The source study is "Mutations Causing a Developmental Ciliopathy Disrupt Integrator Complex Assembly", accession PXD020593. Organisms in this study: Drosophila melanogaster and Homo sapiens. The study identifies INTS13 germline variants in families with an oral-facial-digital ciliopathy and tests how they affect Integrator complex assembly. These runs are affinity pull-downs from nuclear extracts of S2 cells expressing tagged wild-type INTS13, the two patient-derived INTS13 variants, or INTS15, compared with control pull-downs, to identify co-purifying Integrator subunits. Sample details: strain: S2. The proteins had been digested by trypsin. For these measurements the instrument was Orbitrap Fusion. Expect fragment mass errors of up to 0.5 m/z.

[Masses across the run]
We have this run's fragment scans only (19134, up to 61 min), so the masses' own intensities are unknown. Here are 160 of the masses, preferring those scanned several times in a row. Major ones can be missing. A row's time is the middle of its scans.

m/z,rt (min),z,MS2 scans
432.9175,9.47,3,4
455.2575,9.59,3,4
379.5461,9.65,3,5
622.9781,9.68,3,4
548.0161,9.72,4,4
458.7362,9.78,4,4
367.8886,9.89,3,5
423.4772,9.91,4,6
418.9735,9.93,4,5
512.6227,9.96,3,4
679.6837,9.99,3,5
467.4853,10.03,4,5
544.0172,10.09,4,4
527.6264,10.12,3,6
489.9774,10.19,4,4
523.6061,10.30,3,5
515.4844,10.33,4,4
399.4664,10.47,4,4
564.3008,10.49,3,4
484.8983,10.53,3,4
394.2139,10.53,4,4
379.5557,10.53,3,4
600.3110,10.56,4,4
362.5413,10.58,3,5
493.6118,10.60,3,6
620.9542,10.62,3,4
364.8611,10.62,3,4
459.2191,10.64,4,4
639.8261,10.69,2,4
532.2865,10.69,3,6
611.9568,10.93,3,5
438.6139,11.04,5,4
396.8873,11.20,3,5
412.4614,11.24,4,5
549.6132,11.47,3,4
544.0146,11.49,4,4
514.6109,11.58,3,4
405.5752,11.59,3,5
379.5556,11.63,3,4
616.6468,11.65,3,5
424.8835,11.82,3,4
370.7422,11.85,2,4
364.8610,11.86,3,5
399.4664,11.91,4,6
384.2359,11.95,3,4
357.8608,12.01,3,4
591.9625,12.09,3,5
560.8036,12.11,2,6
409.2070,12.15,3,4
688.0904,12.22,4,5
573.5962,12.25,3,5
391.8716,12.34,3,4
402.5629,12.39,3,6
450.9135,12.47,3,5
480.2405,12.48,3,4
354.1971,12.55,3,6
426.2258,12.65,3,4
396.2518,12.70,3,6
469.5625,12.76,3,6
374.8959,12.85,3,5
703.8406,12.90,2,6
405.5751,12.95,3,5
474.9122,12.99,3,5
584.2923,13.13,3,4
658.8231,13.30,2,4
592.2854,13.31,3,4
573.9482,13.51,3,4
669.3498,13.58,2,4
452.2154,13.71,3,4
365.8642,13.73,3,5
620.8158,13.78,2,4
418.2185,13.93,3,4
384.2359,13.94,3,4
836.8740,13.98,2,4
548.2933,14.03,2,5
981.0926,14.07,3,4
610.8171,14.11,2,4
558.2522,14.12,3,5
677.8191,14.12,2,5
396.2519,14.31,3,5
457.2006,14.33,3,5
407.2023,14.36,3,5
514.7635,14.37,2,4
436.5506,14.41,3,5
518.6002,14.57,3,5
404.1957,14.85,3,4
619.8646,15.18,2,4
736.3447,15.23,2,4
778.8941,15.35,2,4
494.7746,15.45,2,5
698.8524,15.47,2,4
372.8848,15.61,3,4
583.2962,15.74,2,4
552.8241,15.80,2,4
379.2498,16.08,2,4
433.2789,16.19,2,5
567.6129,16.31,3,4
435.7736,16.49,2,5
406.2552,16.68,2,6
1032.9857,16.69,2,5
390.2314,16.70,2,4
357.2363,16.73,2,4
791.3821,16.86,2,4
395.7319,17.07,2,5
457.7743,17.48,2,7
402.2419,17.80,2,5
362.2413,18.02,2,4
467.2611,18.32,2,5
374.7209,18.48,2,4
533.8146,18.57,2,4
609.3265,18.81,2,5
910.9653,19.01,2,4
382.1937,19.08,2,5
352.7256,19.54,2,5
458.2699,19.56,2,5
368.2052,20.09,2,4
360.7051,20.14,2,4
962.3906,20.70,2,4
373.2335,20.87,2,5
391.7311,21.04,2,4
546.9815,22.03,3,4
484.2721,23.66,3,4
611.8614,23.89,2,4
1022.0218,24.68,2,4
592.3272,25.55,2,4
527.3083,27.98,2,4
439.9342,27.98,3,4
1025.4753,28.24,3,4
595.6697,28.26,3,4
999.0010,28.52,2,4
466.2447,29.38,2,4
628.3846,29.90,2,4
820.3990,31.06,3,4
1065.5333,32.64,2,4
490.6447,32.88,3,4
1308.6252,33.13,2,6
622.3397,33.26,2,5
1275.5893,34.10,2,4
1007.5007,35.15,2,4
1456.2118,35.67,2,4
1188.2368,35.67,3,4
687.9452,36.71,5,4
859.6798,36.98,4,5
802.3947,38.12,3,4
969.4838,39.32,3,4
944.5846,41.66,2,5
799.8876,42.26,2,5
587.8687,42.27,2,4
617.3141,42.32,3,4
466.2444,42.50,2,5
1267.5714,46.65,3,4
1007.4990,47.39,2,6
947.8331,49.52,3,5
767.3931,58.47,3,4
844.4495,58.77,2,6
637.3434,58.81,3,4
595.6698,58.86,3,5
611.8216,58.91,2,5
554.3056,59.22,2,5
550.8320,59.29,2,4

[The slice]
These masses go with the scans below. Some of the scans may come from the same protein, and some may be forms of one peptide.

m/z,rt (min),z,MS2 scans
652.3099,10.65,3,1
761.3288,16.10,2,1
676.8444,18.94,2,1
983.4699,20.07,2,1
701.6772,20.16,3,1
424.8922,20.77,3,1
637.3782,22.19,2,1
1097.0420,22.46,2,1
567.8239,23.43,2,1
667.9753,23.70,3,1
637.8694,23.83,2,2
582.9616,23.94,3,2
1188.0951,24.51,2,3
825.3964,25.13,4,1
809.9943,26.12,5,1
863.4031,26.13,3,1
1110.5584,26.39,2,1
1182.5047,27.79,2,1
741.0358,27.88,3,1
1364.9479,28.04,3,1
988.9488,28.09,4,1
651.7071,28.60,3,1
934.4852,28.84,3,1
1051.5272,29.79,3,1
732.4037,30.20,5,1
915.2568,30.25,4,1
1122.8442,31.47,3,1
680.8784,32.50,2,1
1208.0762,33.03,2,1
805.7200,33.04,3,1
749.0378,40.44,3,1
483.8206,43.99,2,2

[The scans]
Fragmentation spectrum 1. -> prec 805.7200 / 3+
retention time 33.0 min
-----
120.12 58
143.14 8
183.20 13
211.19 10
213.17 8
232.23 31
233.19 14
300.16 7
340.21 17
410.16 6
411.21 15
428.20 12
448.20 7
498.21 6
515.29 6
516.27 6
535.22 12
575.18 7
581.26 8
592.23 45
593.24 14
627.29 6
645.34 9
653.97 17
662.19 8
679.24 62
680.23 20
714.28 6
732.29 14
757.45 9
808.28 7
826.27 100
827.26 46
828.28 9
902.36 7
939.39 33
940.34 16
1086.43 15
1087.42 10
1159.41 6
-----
Best hit: GIPIEASFSPDSQFIFSGSTDGR
Estimated confidence: good
Lower-ranked matches: n/a
Ions assigned:
- 826.27: y8
- 679.24: y7
- 120.12: F immonium
- 827.26: y8 isotope
- 592.23: y6
- 939.39: y9
- 232.23: y2
- 680.23: y7 isotope
- 340.21: y7++
- 940.34: y9 isotope
- 1086.43: y10
- 593.24: y6 isotope
- 535.22: y5
- 1087.42: y10 isotope
- 757.45: y14++
- 143.14: a2
- 581.26: b6
- 662.19: y7-NH3
- 575.18: y6-NH3
- 448.20: y4
- 808.28: y8-H2O
- 902.36: b9

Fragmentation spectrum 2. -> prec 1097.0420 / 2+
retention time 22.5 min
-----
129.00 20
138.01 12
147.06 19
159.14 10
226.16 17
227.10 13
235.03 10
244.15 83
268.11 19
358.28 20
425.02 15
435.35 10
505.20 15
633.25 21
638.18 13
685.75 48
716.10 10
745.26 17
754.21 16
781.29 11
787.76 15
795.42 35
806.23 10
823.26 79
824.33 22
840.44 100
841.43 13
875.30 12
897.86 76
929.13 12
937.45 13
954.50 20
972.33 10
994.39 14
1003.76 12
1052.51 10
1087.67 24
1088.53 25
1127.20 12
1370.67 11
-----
Best hit: VSVLN[Deamidated]GDHPGPVQC[Carbamidomethyl]VQFNPK
Estimated confidence: firm
Lower-ranked matches: n/a
Ions assigned:
- 840.44: y15++
- 244.15: y2
- 823.26: b8
- 897.86: y16++
- 685.75: y12++
- 795.42: a8
- 824.33: b8 isotope
- 633.25: y5
- 954.50: y17++
- 358.28: y3
- 129.00: y1-H2O
- 268.11: b3-H2O
- 147.06: y1
- 226.16: y2-H2O
- 505.20: y4
- 875.30: y7-NH3
- 1370.67: y12
- 159.14: a2
- 806.23: b8-NH3

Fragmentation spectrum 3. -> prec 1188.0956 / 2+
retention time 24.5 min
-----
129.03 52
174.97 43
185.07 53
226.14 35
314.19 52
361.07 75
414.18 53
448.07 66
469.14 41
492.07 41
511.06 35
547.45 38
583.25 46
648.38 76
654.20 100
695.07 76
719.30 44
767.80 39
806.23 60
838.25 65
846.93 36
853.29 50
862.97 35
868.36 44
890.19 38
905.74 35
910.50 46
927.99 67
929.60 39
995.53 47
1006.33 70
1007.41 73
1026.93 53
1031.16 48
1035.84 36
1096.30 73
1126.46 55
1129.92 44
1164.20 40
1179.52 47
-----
Best hit: LAELQVDKNDNESLSATVSWR
Estimated confidence: firm
Lower-ranked matches: n/a
Ions assigned:
- 654.20: b6
- 648.38: y5
- 361.07: y2
- 1006.33: y9
- 448.07: y3
- 806.23: y7
- 1126.46: b10
- 185.07: b2
- 314.19: b3
- 719.30: y6
- 174.97: y1

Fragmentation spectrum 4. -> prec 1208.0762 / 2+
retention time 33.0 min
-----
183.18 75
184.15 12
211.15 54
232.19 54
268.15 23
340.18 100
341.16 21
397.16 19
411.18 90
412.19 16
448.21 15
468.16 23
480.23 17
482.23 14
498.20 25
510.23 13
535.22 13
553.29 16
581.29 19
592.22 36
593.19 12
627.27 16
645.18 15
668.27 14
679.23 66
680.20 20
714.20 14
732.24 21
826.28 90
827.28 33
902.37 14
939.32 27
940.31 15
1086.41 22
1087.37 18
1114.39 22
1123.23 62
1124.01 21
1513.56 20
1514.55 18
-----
Same neutral mass as scan 1, in a different charge state and at about the same time. Recurring here: that scan's y2, y4, y5, y6, y7, y8, y9 and y10.
Best hit: GIPIEASFSPDSQFIFSGSTDGR
Estimated confidence: firm
Lower-ranked matches: n/a
Ions assigned:
- 826.28: y8
- 679.23: y7
- 1123.23: y21++
- 232.19: y2
- 592.22: y6
- 827.28: y8 isotope
- 939.32: y9
- 268.15: b3
- 1114.39: b11
- 1086.41: y10
- 680.20: y7 isotope
- 1513.56: y14
- 581.29: b6
- 1514.55: y14 isotope
- 1087.37: y10 isotope
- 553.29: a6
- 448.21: y4
- 940.31: y9 isotope
- 482.23: a5
- 902.37: b9
- 668.27: b7
- 510.23: b5
- 535.22: y5
- 593.19: y6 isotope

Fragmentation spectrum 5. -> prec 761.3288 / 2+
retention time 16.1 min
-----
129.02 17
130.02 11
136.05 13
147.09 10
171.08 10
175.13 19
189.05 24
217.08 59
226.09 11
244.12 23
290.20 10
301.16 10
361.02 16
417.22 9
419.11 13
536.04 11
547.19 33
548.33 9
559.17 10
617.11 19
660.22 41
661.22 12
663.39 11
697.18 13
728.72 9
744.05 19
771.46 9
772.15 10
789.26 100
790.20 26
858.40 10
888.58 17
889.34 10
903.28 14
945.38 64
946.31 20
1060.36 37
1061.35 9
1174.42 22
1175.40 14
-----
Best hit: SEMNDGVEIQEDR
Estimated confidence: firm
Lower-ranked matches: n/a
Ions assigned:
- 789.26: y6
- 945.38: y8
- 217.08: b2
- 660.22: y5
- 1060.36: y9
- 547.19: y4
- 790.20: y6 isotope
- 189.05: a2
- 1174.42: y10
- 946.31: y8 isotope
- 617.11: b6-NH3
- 175.13: y1
- 1175.40: y10 isotope
- 419.11: y3
- 661.22: y5 isotope
- 290.20: y2
- 559.17: b5-H2O
- 548.33: y4 isotope
- 1061.35: y9 isotope

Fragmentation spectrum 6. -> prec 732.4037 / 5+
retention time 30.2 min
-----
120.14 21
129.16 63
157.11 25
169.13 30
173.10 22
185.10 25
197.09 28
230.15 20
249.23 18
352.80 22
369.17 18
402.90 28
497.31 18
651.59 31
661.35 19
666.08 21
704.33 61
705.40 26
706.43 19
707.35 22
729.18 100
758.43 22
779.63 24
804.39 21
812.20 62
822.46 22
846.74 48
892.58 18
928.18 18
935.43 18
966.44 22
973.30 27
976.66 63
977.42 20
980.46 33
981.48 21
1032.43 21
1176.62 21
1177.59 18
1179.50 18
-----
Best hit: QTAITNLIEHPTQMKPPNEPLKPVYLPVFLTK
Estimated confidence: good
Lower-ranked matches: n/a
Ions assigned:
- 729.18: parent-H2O^5
- 976.66: y17++
- 129.16: y1-H2O
- 704.33: y6
- 846.74: y22+++
- 980.46: y8
- 651.59: y17+++
- 705.40: y6 isotope
- 352.80: y6++
- 966.44: b9-H2O
- 981.48: y8 isotope
- 120.14: F immonium
- 1176.62: y10
- 230.15: b2
- 497.31: b5-H2O
- 928.18: y16++
- 935.43: y24+++

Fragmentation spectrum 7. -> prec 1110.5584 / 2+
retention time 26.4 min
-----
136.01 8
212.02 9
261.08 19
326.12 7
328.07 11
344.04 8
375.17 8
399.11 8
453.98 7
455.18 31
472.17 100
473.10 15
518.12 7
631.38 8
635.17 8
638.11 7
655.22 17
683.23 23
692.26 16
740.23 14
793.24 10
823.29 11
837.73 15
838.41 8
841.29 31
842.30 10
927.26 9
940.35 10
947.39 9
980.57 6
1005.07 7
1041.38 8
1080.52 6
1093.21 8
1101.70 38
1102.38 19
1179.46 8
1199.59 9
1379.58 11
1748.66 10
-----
Best hit: LVDAFHGTPLQTFTGYPNNK
Estimated confidence: firm
Lower-ranked matches: n/a
Ions assigned:
- 472.17: y4
- 1101.70: parent-H2O++
- 455.18: y4-NH3
- 841.29: b8
- 683.23: b6
- 261.08: y2
- 1102.38: parent-NH3++
- 655.22: a6
- 692.26: y6
- 837.73: y15++
- 473.10: y4 isotope
- 740.23: b7
- 823.29: b8-H2O
- 1379.58: y12
- 328.07: b3
- 793.24: y7
- 842.30: b8 isotope
- 940.35: y8
- 1748.66: b16
- 947.39: y17++
- 136.01: Y immonium
- 399.11: b4
- 635.17: y5
- 375.17: y3
- 1179.46: b11
- 1041.38: y9
- 518.12: a5
- 980.57: b18++

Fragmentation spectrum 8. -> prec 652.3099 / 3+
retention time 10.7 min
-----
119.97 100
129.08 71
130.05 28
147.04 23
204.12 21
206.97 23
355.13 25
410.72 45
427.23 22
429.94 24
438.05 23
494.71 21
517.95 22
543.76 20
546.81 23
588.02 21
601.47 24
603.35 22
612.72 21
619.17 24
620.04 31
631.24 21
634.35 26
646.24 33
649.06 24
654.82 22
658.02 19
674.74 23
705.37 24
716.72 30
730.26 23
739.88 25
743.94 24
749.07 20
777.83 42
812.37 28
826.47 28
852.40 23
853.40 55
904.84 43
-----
Best hit: FSNKPQEGNTFDEEGKK
Estimated confidence: good
Lower-ranked matches: n/a
Ions assigned:
- 119.97: F immonium
- 129.08: y1-H2O
- 904.84: b16++ or y16++
- 646.24: parent-H2O+++
- 812.37: b14++
- 739.88: y13++
- 705.37: y6
- 147.04: y1
- 852.40: y7
- 206.97: a2

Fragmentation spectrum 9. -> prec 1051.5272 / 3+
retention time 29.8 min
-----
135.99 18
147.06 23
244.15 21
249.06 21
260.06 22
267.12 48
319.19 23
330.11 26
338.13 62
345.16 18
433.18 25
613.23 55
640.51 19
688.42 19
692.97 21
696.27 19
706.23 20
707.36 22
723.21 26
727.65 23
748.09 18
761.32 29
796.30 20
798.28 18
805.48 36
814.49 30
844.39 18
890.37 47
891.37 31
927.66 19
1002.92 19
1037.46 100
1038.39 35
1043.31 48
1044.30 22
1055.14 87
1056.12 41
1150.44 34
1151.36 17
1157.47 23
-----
Best hit: ISELNTIRDDINSSSVGNSLFENTLNTAK
Estimated confidence: good
Lower-ranked matches: n/a
Ions assigned:
- 1037.46: y9
- 890.37: y8
- 1038.39: y9 isotope
- 1150.44: y10
- 891.37: y8 isotope
- 814.49: b15-H2O++
- 761.32: y7
- 330.11: b3
- 433.18: y4
- 1157.47: b10
- 147.06: y1
- 319.19: y3
- 692.97: b12++
- 798.28: y15++
- 1151.36: y10 isotope

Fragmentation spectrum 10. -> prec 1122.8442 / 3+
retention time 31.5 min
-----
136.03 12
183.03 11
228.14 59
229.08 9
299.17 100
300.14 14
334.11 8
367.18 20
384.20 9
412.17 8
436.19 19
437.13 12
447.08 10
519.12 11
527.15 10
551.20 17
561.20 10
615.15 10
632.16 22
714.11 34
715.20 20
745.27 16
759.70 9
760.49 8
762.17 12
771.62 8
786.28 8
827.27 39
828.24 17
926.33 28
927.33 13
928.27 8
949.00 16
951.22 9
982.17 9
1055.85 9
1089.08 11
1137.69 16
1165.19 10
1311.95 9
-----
Best hit: INAIDFAPN[Deamidated]GEHLISC[Carbamidomethyl]SEDDQIVIYDC[Carbamidomethyl]EK
Estimated confidence: fair
Lower-ranked matches: INAIDFAPNGEHLISC[Carbamidomethyl]SEDDQ[Deamidated]IVIYDC[Carbamidomethyl]EK (speculative)
Ions assigned, taking the likeliest candidate:
- 299.17: b3
- 228.14: b2
- 827.27: y6
- 714.11: y5
- 926.33: y7
- 715.20: y5 isotope
- 436.19: y3
- 551.20: y4
- 828.24: y6 isotope
- 745.27: b7
- 927.33: y7 isotope
- 136.03: Y immonium
- 527.15: b5
- 1311.95: y22++
- 384.20: a4
- 412.17: b4

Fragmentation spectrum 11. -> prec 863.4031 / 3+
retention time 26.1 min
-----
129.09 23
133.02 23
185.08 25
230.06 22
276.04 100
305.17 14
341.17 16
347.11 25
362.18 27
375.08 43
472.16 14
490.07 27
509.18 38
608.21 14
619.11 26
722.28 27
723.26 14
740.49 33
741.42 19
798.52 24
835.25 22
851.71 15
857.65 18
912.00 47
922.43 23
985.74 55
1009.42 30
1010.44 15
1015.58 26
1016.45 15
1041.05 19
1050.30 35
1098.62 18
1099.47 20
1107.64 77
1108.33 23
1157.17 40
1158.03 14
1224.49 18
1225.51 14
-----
Best hit: C[Carbamidomethyl]DVDEFNLDKQGGTSSLNVFGSAK
Estimated confidence: firm
Lower-ranked matches: n/a
Ions assigned:
- 276.04: b2
- 1107.64: y21++
- 985.74: y19++
- 912.00: y18++
- 375.08: b3
- 1157.17: y22++
- 509.18: y5
- 1050.30: y20++
- 1009.42: y10
- 490.07: b4
- 362.18: y4
- 722.28: y7
- 619.11: b5
- 347.11: a3
- 798.52: y16++
- 129.09: y1-H2O
- 922.43: y9
- 133.02: a1
- 1108.33: b9
- 835.25: y8
- 1224.49: y13
- 857.65: parent-H2O+++
- 1098.62: y21-H2O++
- 1010.44: y10 isotope
- 608.21: y6
- 472.16: b4-H2O
- 1225.51: y13 isotope
- 723.26: y7 isotope
- 305.17: y3

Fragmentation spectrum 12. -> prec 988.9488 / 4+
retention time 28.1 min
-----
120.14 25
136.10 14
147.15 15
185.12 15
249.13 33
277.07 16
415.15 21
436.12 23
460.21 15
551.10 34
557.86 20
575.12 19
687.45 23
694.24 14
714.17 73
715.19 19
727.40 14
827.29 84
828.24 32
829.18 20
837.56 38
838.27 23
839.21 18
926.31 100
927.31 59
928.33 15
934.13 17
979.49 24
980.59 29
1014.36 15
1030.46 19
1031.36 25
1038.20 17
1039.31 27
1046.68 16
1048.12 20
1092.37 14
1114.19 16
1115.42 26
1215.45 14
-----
Best hit: ENTDKINAIDFAPNGEHLISC[Carbamidomethyl]SEDDQIVIYDC[Carbamidomethyl]EK
Estimated confidence: good
Lower-ranked matches: n/a
Ions assigned:
- 926.31: y7
- 827.29: y6
- 714.17: y5
- 927.31: y7 isotope
- 551.10: y4
- 828.24: y6 isotope
- 1039.31: y8
- 120.14: F immonium
- 436.12: y3
- 557.86: b10++
- 715.19: y5 isotope
- 934.13: b17++
- 1046.68: y27+++ or b19++
- 460.21: b4
- 147.15: y1
- 136.10: Y immonium
- 727.40: b20+++

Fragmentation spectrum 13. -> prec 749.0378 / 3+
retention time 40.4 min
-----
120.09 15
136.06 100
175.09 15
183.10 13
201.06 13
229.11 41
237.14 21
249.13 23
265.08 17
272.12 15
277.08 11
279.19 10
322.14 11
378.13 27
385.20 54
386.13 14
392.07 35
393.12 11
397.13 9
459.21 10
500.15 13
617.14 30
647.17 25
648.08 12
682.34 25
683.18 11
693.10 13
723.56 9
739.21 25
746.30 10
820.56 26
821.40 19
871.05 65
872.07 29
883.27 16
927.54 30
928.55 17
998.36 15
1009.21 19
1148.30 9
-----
Best hit: LDYITYLMSFDHVFDIPR
Estimated confidence: firm
Lower-ranked matches: n/a
Ions assigned:
- 136.06: Y immonium
- 871.05: y14++
- 385.20: y3
- 229.11: b2
- 392.07: b3
- 617.14: y10++
- 927.54: y15++
- 820.56: y13++
- 739.21: y12++
- 647.17: y5
- 1009.21: y16++
- 883.27: y7
- 998.36: y8
- 272.12: y2
- 120.09: F immonium
- 175.09: y1
- 386.13: y3 isotope
- 201.06: a2
- 500.15: y4
- 648.08: y5 isotope
- 393.12: b3 isotope
- 746.30: y6

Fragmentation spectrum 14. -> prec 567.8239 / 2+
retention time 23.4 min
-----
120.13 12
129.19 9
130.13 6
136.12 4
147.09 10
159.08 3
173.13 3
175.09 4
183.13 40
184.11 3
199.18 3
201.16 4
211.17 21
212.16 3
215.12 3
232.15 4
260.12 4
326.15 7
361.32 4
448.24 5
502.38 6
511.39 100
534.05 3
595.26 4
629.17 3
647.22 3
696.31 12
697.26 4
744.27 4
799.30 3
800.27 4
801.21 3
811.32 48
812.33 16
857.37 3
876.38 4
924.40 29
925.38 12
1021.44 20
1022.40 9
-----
Best hit: IPIDTFSTIK
Estimated confidence: firm
Lower-ranked matches: n/a
Ions assigned:
- 511.39: y9++
- 811.32: y7
- 183.13: a2
- 924.40: y8
- 211.17: b2
- 1021.44: y9
- 812.33: y7 isotope
- 696.31: y6
- 925.38: y8 isotope
- 120.13: F immonium
- 147.09: y1
- 1022.40: y9 isotope
- 448.24: y4
- 595.26: y5
- 697.26: y6 isotope
- 260.12: y2
- 857.37: b8-H2O

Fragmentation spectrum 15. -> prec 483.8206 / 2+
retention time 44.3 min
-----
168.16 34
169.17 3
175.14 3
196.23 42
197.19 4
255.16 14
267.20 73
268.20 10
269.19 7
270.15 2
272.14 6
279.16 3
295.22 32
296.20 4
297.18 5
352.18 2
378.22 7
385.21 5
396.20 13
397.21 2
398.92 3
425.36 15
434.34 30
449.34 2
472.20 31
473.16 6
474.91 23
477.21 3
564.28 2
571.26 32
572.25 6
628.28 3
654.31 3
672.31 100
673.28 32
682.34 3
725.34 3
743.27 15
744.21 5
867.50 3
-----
Best hit: [Gln->pyro-Glu]-QGKVIIVVK
Estimated confidence: speculative
Lower-ranked matches: n/a
Ions assigned:
- 571.26: y5
- 474.91: parent-H2O++
- 255.16: b5++
- 396.20: b4
- 378.22: b4-H2O
- 572.25: y5 isotope
- 297.18: b3
- 279.16: b3-H2O
- 397.21: b4 isotope

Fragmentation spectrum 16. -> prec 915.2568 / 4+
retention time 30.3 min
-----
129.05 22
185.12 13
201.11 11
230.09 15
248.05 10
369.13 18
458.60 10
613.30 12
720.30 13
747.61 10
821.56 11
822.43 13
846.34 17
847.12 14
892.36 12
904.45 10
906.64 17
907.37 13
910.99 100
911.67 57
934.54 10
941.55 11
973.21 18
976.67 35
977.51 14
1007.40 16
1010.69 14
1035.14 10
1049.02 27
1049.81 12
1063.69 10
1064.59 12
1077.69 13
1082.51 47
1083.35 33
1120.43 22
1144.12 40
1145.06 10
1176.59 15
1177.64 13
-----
Same neutral mass as scan 6, in a different charge state and at about the same time. Shared peaks include scan 6's b2, y10 and y17++.
Best hit: QTAITNLIEHPTQMKPPNEPLKPVYLPVFLTK
Estimated confidence: good
Lower-ranked matches: n/a
Ions assigned:
- 910.99: parent-H2O++++
- 1082.51: y28+++
- 1144.12: y30+++
- 976.67: y17++
- 129.05: y1-H2O
- 973.21: y25+++
- 1176.59: y10
- 230.09: b2
- 1010.69: y26+++
- 892.36: y23+++
- 248.05: y2
- 1063.69: b19-H2O++

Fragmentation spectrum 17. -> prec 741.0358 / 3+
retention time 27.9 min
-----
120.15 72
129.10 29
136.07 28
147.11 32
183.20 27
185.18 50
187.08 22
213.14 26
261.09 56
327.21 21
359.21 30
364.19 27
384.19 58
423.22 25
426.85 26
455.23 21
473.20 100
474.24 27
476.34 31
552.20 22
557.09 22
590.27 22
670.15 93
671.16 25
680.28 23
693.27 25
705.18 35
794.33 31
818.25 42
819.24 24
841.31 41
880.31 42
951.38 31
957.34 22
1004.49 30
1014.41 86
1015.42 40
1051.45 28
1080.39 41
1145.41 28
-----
Best hit: LVDAFHGTPLQTFTGYPN[Deamidated]NK
Estimated confidence: fair
Lower-ranked matches: LVDAFHGTPLQTFTGYPNN[Deamidated]K (speculative)
The site of the modification is ambiguous.
Ions assigned, taking the likeliest candidate:
- 473.20: y4
- 120.15: F immonium
- 261.09: y2
- 185.18: a2
- 841.31: b8
- 147.11: y1
- 794.33: y7
- 129.10: y1-H2O
- 136.07: Y immonium
- 1051.45: b10
- 474.24: y4 isotope
- 213.14: b2
- 693.27: y6
- 590.27: b11++
- 455.23: y4-H2O

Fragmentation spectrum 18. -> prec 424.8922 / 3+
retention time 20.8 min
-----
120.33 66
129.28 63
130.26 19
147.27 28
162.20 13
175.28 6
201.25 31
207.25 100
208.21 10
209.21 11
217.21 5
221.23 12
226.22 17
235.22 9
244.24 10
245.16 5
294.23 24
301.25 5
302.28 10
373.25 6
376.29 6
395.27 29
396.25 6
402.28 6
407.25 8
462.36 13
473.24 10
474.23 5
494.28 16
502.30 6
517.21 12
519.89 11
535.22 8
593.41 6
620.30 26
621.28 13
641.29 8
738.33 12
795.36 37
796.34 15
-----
Best hit: SFDKGPFVTFK
Estimated confidence: firm
Lower-ranked matches: n/a
Ions assigned:
- 207.25: a2
- 120.33: F immonium
- 129.28: y1-H2O
- 795.36: y7
- 395.27: y3
- 147.27: y1
- 294.23: y2
- 494.28: y4
- 796.34: y7 isotope
- 462.36: y8++
- 517.21: b5-H2O
- 738.33: y6
- 519.89: y9++
- 235.22: b2
- 535.22: b5
- 641.29: y5
- 396.25: y3 isotope
- 593.41: y10++
- 217.21: b2-H2O

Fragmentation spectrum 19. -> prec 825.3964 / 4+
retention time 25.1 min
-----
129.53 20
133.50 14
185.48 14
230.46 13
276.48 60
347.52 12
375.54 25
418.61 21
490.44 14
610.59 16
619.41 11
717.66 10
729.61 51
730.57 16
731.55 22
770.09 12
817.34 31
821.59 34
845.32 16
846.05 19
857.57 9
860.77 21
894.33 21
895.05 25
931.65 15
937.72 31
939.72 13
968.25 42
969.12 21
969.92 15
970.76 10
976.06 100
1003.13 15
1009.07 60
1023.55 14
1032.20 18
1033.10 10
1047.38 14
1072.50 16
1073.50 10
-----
Against scan 11, this peptide measures about 710.37 Da heavier. Recurring here: scan 11's b2, b3 and b4.
Best hit: C[Carbamidomethyl]DVDEFNLDKQGGTSSLNVFGSAKPVDTAAR
Estimated confidence: firm
Lower-ranked matches: n/a
Ions assigned:
- 276.48: b2
- 729.61: y7
- 968.25: y20++
- 817.34: y16++
- 375.54: b3
- 418.61: y4
- 860.77: y17++
- 730.57: y7 isotope
- 490.44: b4
- 133.50: a1
- 939.72: y19++
- 347.52: a3

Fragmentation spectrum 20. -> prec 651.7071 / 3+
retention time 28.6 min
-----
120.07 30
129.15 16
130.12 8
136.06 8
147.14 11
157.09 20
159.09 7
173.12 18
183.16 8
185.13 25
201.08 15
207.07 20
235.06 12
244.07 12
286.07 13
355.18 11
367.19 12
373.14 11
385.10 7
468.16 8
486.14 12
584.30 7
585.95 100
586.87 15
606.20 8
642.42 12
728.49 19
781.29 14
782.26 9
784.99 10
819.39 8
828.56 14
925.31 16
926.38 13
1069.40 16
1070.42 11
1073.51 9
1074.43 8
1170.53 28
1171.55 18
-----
Best hit: LAISIGDIPPEQIFSKPK
Estimated confidence: firm
Lower-ranked matches: n/a
Ions assigned:
- 585.95: y10++
- 120.07: F immonium
- 1170.53: y10
- 185.13: b2
- 157.09: a2
- 728.49: y13++
- 1171.55: y10 isotope
- 129.15: y1-H2O
- 828.56: y15++
- 486.14: y13+++
- 367.19: b4-H2O
- 642.42: y11++ or a7
- 244.07: y2
- 147.14: y1
- 355.18: y3-NH3
- 784.99: y14++
- 1073.51: y9
- 606.20: y5
- 819.39: y15-H2O++
- 584.30: y16-H2O+++
- 385.10: b4

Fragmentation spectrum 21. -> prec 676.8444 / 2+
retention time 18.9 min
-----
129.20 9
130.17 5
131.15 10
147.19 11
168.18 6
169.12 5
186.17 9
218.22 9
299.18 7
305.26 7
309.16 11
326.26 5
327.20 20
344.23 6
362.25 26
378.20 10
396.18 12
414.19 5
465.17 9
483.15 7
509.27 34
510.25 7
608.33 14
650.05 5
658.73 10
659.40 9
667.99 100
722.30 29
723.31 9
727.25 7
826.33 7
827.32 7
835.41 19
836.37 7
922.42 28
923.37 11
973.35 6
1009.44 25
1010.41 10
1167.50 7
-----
Compared with scan 11, the neutral mass is about 1235.51 Da lighter. The peaks in common include that scan's y3, y4, y5, y6, y7, y8, y9 and y10.
Best hit: QGGTSSLNVFGSAK
Estimated confidence: firm
Lower-ranked matches: n/a
Ions assigned:
- 667.99: parent-H2O++
- 509.27: y5
- 722.30: y7
- 922.42: y9
- 362.25: y4
- 1009.44: y10
- 327.20: b4-NH3
- 835.41: y8
- 608.33: y6
- 923.37: y9 isotope
- 147.19: y1
- 1010.41: y10 isotope
- 723.31: y7 isotope
- 186.17: b2
- 218.22: y2
- 129.20: y1-H2O
- 305.26: y3
- 827.32: b9-NH3
- 1167.50: y12
- 826.33: b9-H2O
- 836.37: y8 isotope
- 510.25: y5 isotope
- 727.25: b8-H2O
- 973.35: b10-H2O
- 168.18: b2-H2O
- 326.26: b4-H2O
- 414.19: b5-NH3

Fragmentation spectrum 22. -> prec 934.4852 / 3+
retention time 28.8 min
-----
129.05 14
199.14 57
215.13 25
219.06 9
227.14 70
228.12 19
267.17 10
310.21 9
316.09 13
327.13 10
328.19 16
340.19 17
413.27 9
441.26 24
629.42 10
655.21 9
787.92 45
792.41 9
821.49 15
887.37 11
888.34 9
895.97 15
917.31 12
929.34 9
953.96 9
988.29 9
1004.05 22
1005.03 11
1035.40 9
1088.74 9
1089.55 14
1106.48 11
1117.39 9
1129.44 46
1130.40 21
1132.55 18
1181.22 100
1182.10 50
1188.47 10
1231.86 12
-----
Best hit: LLLTPSGITDYDGVVKPTNTSYGFSR
Estimated confidence: good
Lower-ranked matches: n/a
Ions assigned:
- 1181.22: y22++
- 227.14: b2
- 199.14: a2
- 1129.44: y10
- 787.92: y22+++
- 441.26: b4
- 1004.05: y18++
- 1130.40: y10 isotope
- 1132.55: y21++
- 340.19: b3
- 821.49: y23+++
- 895.97: y16++
- 1231.86: y23++
- 629.42: y5 or y11++
- 413.27: a4

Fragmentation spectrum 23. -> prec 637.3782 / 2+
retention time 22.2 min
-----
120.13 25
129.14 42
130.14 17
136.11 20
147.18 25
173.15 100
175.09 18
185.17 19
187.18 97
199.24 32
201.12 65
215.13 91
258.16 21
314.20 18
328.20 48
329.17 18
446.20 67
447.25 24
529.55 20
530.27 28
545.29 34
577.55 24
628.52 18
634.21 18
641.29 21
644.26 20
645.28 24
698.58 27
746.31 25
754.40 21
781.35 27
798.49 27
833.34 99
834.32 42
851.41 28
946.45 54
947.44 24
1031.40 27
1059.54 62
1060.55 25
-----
Best hit: TILISTNGSVIR
Estimated confidence: firm
Lower-ranked matches: n/a
Ions assigned:
- 833.34: y8
- 187.18: a2
- 215.13: b2
- 1059.54: y10
- 946.45: y9
- 328.20: b3
- 834.32: y8 isotope
- 530.27: y10++
- 746.31: y7
- 1060.55: y10 isotope
- 947.44: y9 isotope
- 645.28: y6
- 175.09: y1
- 314.20: y6-H2O++
- 628.52: parent-H2O++

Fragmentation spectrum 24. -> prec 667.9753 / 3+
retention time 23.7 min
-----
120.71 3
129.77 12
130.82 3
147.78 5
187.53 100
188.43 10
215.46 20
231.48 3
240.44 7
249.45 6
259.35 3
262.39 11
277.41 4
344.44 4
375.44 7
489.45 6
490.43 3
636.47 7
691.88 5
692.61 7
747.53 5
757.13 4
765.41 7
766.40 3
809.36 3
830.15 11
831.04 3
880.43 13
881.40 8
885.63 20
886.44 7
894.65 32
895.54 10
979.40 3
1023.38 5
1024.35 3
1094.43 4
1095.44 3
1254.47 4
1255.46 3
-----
Best hit: TIEFEKC[Carbamidomethyl]DVDEFNLDK
Estimated confidence: firm
Lower-ranked matches: n/a
Ions assigned:
- 187.53: a2
- 894.65: y14++
- 215.46: b2
- 885.63: y14-H2O++
- 880.43: y7
- 262.39: y2
- 830.15: y13++
- 881.40: y7 isotope
- 636.47: y5
- 765.41: y6
- 375.44: y3
- 489.45: y4
- 691.88: y11++
- 1023.38: b8
- 1094.43: y9
- 1254.47: y10
- 344.44: b3
- 1024.35: b8 isotope
- 1095.44: y9 isotope
- 766.40: y6 isotope
- 1255.46: y10 isotope

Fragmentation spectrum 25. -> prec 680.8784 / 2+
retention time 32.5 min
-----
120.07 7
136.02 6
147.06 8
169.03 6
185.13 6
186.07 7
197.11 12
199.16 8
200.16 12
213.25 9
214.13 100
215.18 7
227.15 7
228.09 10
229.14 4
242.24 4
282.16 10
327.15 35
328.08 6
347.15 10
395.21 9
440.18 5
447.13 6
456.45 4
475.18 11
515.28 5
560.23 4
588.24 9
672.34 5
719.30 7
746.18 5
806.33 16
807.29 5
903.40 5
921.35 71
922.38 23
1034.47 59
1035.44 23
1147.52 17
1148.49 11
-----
Best hit: VNIIDSMIQSIK
Estimated confidence: firm
Lower-ranked matches: n/a
Ions assigned:
- 214.13: b2
- 921.35: y8
- 1034.47: y9
- 327.15: b3
- 922.38: y8 isotope
- 1035.44: y9 isotope
- 1147.52: y10
- 806.33: y7
- 197.11: b2-NH3
- 475.18: y4
- 1148.49: y10 isotope
- 347.15: y3
- 588.24: y5
- 147.06: y1
- 719.30: y6
- 186.07: a2
- 807.29: y7 isotope
- 903.40: y8-H2O
- 440.18: b4

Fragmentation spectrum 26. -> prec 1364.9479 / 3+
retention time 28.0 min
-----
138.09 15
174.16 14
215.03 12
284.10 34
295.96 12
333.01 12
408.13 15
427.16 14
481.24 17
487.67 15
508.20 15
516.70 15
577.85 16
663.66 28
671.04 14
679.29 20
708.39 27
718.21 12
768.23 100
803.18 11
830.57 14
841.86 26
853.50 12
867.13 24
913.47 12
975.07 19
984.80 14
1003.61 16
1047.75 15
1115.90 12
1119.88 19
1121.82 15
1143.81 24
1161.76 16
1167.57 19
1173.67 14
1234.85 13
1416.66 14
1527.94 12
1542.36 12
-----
Best hit: TVTLEPC[Carbamidomethyl]NHLSIC[Carbamidomethyl]NTC[Carbamidomethyl]AESVTEC[Carbamidomethyl]PYC[Carbamidomethyl]QVPVITTHT selected as M+1
Estimated confidence: tentative
Lower-ranked matches: n/a
Ions assigned:
- 768.23: y7
- 284.10: b3-H2O
- 708.39: y12++
- 1167.57: y20-H2O++

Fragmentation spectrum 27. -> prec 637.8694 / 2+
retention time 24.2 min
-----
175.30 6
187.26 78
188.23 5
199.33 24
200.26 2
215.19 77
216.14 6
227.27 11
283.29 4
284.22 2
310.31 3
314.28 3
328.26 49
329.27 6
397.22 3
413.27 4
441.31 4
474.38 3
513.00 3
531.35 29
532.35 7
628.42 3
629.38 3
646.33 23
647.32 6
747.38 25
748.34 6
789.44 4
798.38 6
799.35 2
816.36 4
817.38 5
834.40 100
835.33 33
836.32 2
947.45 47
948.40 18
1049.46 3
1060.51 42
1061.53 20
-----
Relative to scan 23, the neutral mass is about 0.98 Da heavier. Recurring here: scan 23's b2, b3 and y1.
Best hit: TILISTN[Deamidated]GSVIR
Estimated confidence: good
Lower-ranked matches: n/a
Ions assigned:
- 834.40: y8
- 187.26: a2
- 215.19: b2
- 328.26: b3
- 947.45: y9
- 1060.51: y10
- 835.33: y8 isotope
- 531.35: y5
- 747.38: y7
- 646.33: y6
- 1061.53: y10 isotope
- 948.40: y9 isotope
- 532.35: y5 isotope
- 748.34: y7 isotope
- 175.30: y1
- 647.32: y6 isotope
- 817.38: y8-NH3
- 816.36: y8-H2O
- 441.31: b4
- 413.27: a4
- 310.31: b3-H2O
- 628.42: y6-H2O

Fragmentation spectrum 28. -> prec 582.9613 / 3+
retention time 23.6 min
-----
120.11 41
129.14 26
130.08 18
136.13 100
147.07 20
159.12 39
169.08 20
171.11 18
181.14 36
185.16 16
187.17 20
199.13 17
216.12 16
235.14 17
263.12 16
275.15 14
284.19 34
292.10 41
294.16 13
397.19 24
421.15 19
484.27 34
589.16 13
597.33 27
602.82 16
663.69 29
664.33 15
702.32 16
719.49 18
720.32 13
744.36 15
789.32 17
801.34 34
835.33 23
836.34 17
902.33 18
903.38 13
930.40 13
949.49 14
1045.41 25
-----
Best hit: YQEPALDEGFISIHK
Estimated confidence: firm
Lower-ranked matches: n/a
Ions assigned:
- 136.13: Y immonium
- 292.10: b2
- 120.11: F immonium
- 484.27: y4
- 284.19: y2
- 801.34: y7 or b14++
- 663.69: y12++
- 597.33: y5
- 129.14: y1-H2O
- 1045.41: y9
- 397.19: y3
- 147.07: y1
- 421.15: b3
- 719.49: y13-H2O++
- 199.13: y3++
- 702.32: b6
- 744.36: y6
- 275.15: b2-NH3
- 589.16: b5
- 930.40: y8

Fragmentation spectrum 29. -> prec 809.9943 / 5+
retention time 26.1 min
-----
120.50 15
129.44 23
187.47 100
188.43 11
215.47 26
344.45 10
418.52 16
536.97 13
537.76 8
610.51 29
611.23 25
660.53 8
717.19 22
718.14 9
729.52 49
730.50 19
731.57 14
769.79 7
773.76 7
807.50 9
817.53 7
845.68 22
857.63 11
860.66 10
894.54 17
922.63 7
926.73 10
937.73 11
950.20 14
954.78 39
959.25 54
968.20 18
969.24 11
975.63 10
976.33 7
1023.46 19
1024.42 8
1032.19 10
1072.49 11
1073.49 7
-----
Against scan 19, this peptide measures about 747.38 Da heavier. Shared peaks include that scan's y4, y7, y17++ and y20++.
Best hit: TIEFEKC[Carbamidomethyl]DVDEFNLDKQGGTSSLNVFGSAKPVDTAAR
Estimated confidence: good
Lower-ranked matches: n/a
Ions assigned:
- 187.47: a2
- 959.25: y20-H2O++
- 729.52: y7
- 610.51: y12++ or b10-H2O++
- 215.47: b2
- 717.19: y14++
- 968.20: y20++
- 894.54: y26+++
- 418.52: y4
- 536.97: y11++
- 857.63: y8
- 1072.49: y11
- 975.63: y28+++
- 344.45: b3
- 1032.19: y21++
- 860.66: y17++
- 807.50: y24+++
- 773.76: y15++
- 769.79: y23+++
- 1073.49: y11 isotope

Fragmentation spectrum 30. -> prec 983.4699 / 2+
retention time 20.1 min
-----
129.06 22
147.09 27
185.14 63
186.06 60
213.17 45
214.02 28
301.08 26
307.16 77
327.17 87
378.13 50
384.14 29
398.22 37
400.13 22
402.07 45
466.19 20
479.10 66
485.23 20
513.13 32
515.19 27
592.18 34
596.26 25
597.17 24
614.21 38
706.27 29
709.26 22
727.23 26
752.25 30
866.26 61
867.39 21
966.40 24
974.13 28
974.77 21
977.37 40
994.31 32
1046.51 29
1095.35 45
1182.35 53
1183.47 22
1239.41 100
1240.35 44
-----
Best hit: IVNADTLGSTQNC[Carbamidomethyl]LTAC[Carbamidomethyl]K
Estimated confidence: firm
Lower-ranked matches: n/a
Ions assigned:
- 1239.41: y11
- 327.17: b3
- 307.16: y2
- 479.10: y4
- 185.14: a2
- 866.26: y7
- 1182.35: y10
- 378.13: y3
- 1095.35: y9
- 213.17: b2
- 1240.35: y11 isotope
- 614.21: b6
- 398.22: b4
- 592.18: y5
- 513.13: b5
- 994.31: y8
- 752.25: y6
- 974.13: parent-H2O++
- 147.09: y1
- 727.23: b7
- 596.26: b6-H2O
- 1183.47: y10 isotope
- 129.06: y1-H2O
- 709.26: b7-H2O
- 867.39: y7 isotope
- 485.23: a5

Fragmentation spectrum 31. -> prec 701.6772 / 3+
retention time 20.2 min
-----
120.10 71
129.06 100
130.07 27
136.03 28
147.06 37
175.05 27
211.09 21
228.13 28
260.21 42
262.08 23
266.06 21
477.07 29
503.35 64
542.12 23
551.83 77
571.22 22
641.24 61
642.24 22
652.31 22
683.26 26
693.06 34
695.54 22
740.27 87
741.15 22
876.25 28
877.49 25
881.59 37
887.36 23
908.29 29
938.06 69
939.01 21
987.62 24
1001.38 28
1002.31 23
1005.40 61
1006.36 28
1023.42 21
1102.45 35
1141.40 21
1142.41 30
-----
Best hit: HQFEVVFNPPPEYDKEK
Estimated confidence: firm
Lower-ranked matches: n/a
Ions assigned:
- 129.06: y1-H2O
- 740.27: b6
- 551.83: y9++
- 120.10: F immonium
- 503.35: y8++
- 1005.40: y8
- 641.24: b5
- 260.21: y4++
- 147.06: y1
- 1102.45: y9
- 908.29: y7
- 1001.38: b8
- 136.03: Y immonium
- 1006.36: y8 isotope
- 887.36: b7
- 542.12: b4
- 741.15: b6 isotope
- 642.24: b5 isotope
- 266.06: b2

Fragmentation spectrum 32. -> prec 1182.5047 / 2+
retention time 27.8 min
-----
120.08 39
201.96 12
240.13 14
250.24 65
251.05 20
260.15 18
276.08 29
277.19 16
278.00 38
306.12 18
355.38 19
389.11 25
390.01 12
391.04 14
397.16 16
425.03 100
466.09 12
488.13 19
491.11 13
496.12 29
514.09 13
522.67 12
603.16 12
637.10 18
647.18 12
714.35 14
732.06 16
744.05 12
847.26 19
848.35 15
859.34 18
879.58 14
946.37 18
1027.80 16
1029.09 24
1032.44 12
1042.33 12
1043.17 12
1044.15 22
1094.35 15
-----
Best hit: NYFAGTEDEDEFVDDEVIEK
Estimated confidence: firm
Lower-ranked matches: n/a
Ions assigned:
- 425.03: b3
- 120.08: F immonium
- 278.00: b2
- 276.08: y2
- 496.12: b4
- 389.11: y3
- 488.13: y4
- 847.26: y7
- 946.37: y8
- 637.10: b6-NH3
- 397.16: a3
- 714.35: y6-H2O

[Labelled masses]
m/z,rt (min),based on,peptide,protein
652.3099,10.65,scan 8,FSNKPQEGNTFDEEGKK,Nipped-B
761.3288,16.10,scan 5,SEMNDGVEIQEDR,PNKP
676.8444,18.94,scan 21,QGGTSSLNVFGSAK,eIF4B
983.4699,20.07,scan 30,IVNADTLGSTQNC[Carbamidomethyl]LTAC[Carbamidomethyl]K,PNKP
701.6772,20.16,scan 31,HQFEVVFNPPPEYDKEK,PNKP
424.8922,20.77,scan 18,SFDKGPFVTFK,Wdr82
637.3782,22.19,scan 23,TILISTNGSVIR,Wdr82
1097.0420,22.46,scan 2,VSVLN[Deamidated]GDHPGPVQC[Carbamidomethyl]VQFNPK,Wdr82
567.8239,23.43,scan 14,IPIDTFSTIK,Nipped-B
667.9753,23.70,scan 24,TIEFEKC[Carbamidomethyl]DVDEFNLDK,eIF4B
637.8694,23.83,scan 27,TILISTN[Deamidated]GSVIR,Wdr82
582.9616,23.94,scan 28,YQEPALDEGFISIHK,PNKP
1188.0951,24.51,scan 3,LAELQVDKNDNESLSATVSWR,eIF4B
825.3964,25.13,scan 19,C[Carbamidomethyl]DVDEFNLDKQGGTSSLNVFGSAKPVDTAAR,eIF4B
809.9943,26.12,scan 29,TIEFEKC[Carbamidomethyl]DVDEFNLDKQGGTSSLNVFGSAKPVDTAAR,eIF4B
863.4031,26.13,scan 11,C[Carbamidomethyl]DVDEFNLDKQGGTSSLNVFGSAK,eIF4B
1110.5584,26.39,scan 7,LVDAFHGTPLQTFTGYPNNK,Wdr82
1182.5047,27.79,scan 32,NYFAGTEDEDEFVDDEVIEK,Nipped-B
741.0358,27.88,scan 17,LVDAFHGTPLQTFTGYPN[Deamidated]NK (site uncertain),Wdr82
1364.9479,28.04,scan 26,TVTLEPC[Carbamidomethyl]NHLSIC[Carbamidomethyl]NTC[Carbamidomethyl]AESVTEC[Carbamidomethyl]PYC[Carbamidomethyl]QVPVITTHT selected as M+1 (uncertain),"unk, if the peptide is right"
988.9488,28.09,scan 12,ENTDKINAIDFAPNGEHLISC[Carbamidomethyl]SEDDQIVIYDC[Carbamidomethyl]EK,Wdr82
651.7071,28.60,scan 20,LAISIGDIPPEQIFSKPK,Nipped-B
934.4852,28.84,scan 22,LLLTPSGITDYDGVVKPTNTSYGFSR,Caf1-105-RA
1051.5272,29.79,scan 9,ISELNTIRDDINSSSVGNSLFENTLNTAK,unk
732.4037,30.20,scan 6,QTAITNLIEHPTQMKPPNEPLKPVYLPVFLTK,Prp3
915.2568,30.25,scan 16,QTAITNLIEHPTQMKPPNEPLKPVYLPVFLTK,Prp3
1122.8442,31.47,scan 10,INAIDFAPN[Deamidated]GEHLISC[Carbamidomethyl]SEDDQIVIYDC[Carbamidomethyl]EK (uncertain),Wdr82
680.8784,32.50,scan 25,VNIIDSMIQSIK,Nipped-B
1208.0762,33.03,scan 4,GIPIEASFSPDSQFIFSGSTDGR,Wdr82
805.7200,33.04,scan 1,GIPIEASFSPDSQFIFSGSTDGR,Wdr82
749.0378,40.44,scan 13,LDYITYLMSFDHVFDIPR,noi
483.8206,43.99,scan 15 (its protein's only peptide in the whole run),[Gln->pyro-Glu]-QGKVIIVVK (only a guess),"HADHA, if the peptide is right (rests on one peptide)"

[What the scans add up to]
- Scans 1, 2, 4, 7, 10, 12, 17, 18, 23 and 27: 7 peptides of WD repeat-containing protein 82 (Wdr82, Q9VLN1). These scans cover residues 21-54, 180-190, 210-264 and 276-295 of its 317 residues.
- Scans 3, 11, 19, 21, 24 and 29: 6 peptides of Eukaryotic initiation factor 4B (eIF4B, Q7PLL3). These scans cover residues 290-326 and 353-373 of its 459 residues.
- Scans 5, 28, 30 and 31: 4 peptides of RE13646p (PNKP, Q8MZ20). These scans cover residues 111-127, 270-282, 393-410 and 486-500 of its 523 residues.
- Scans 8, 14, 20, 25 and 32: 5 peptides of Nipped-B protein (Nipped-B, Q7PLI2). These scans cover residues 435-444, 455-472, 577-596, 800-816 and 930-941 of its 2077 residues.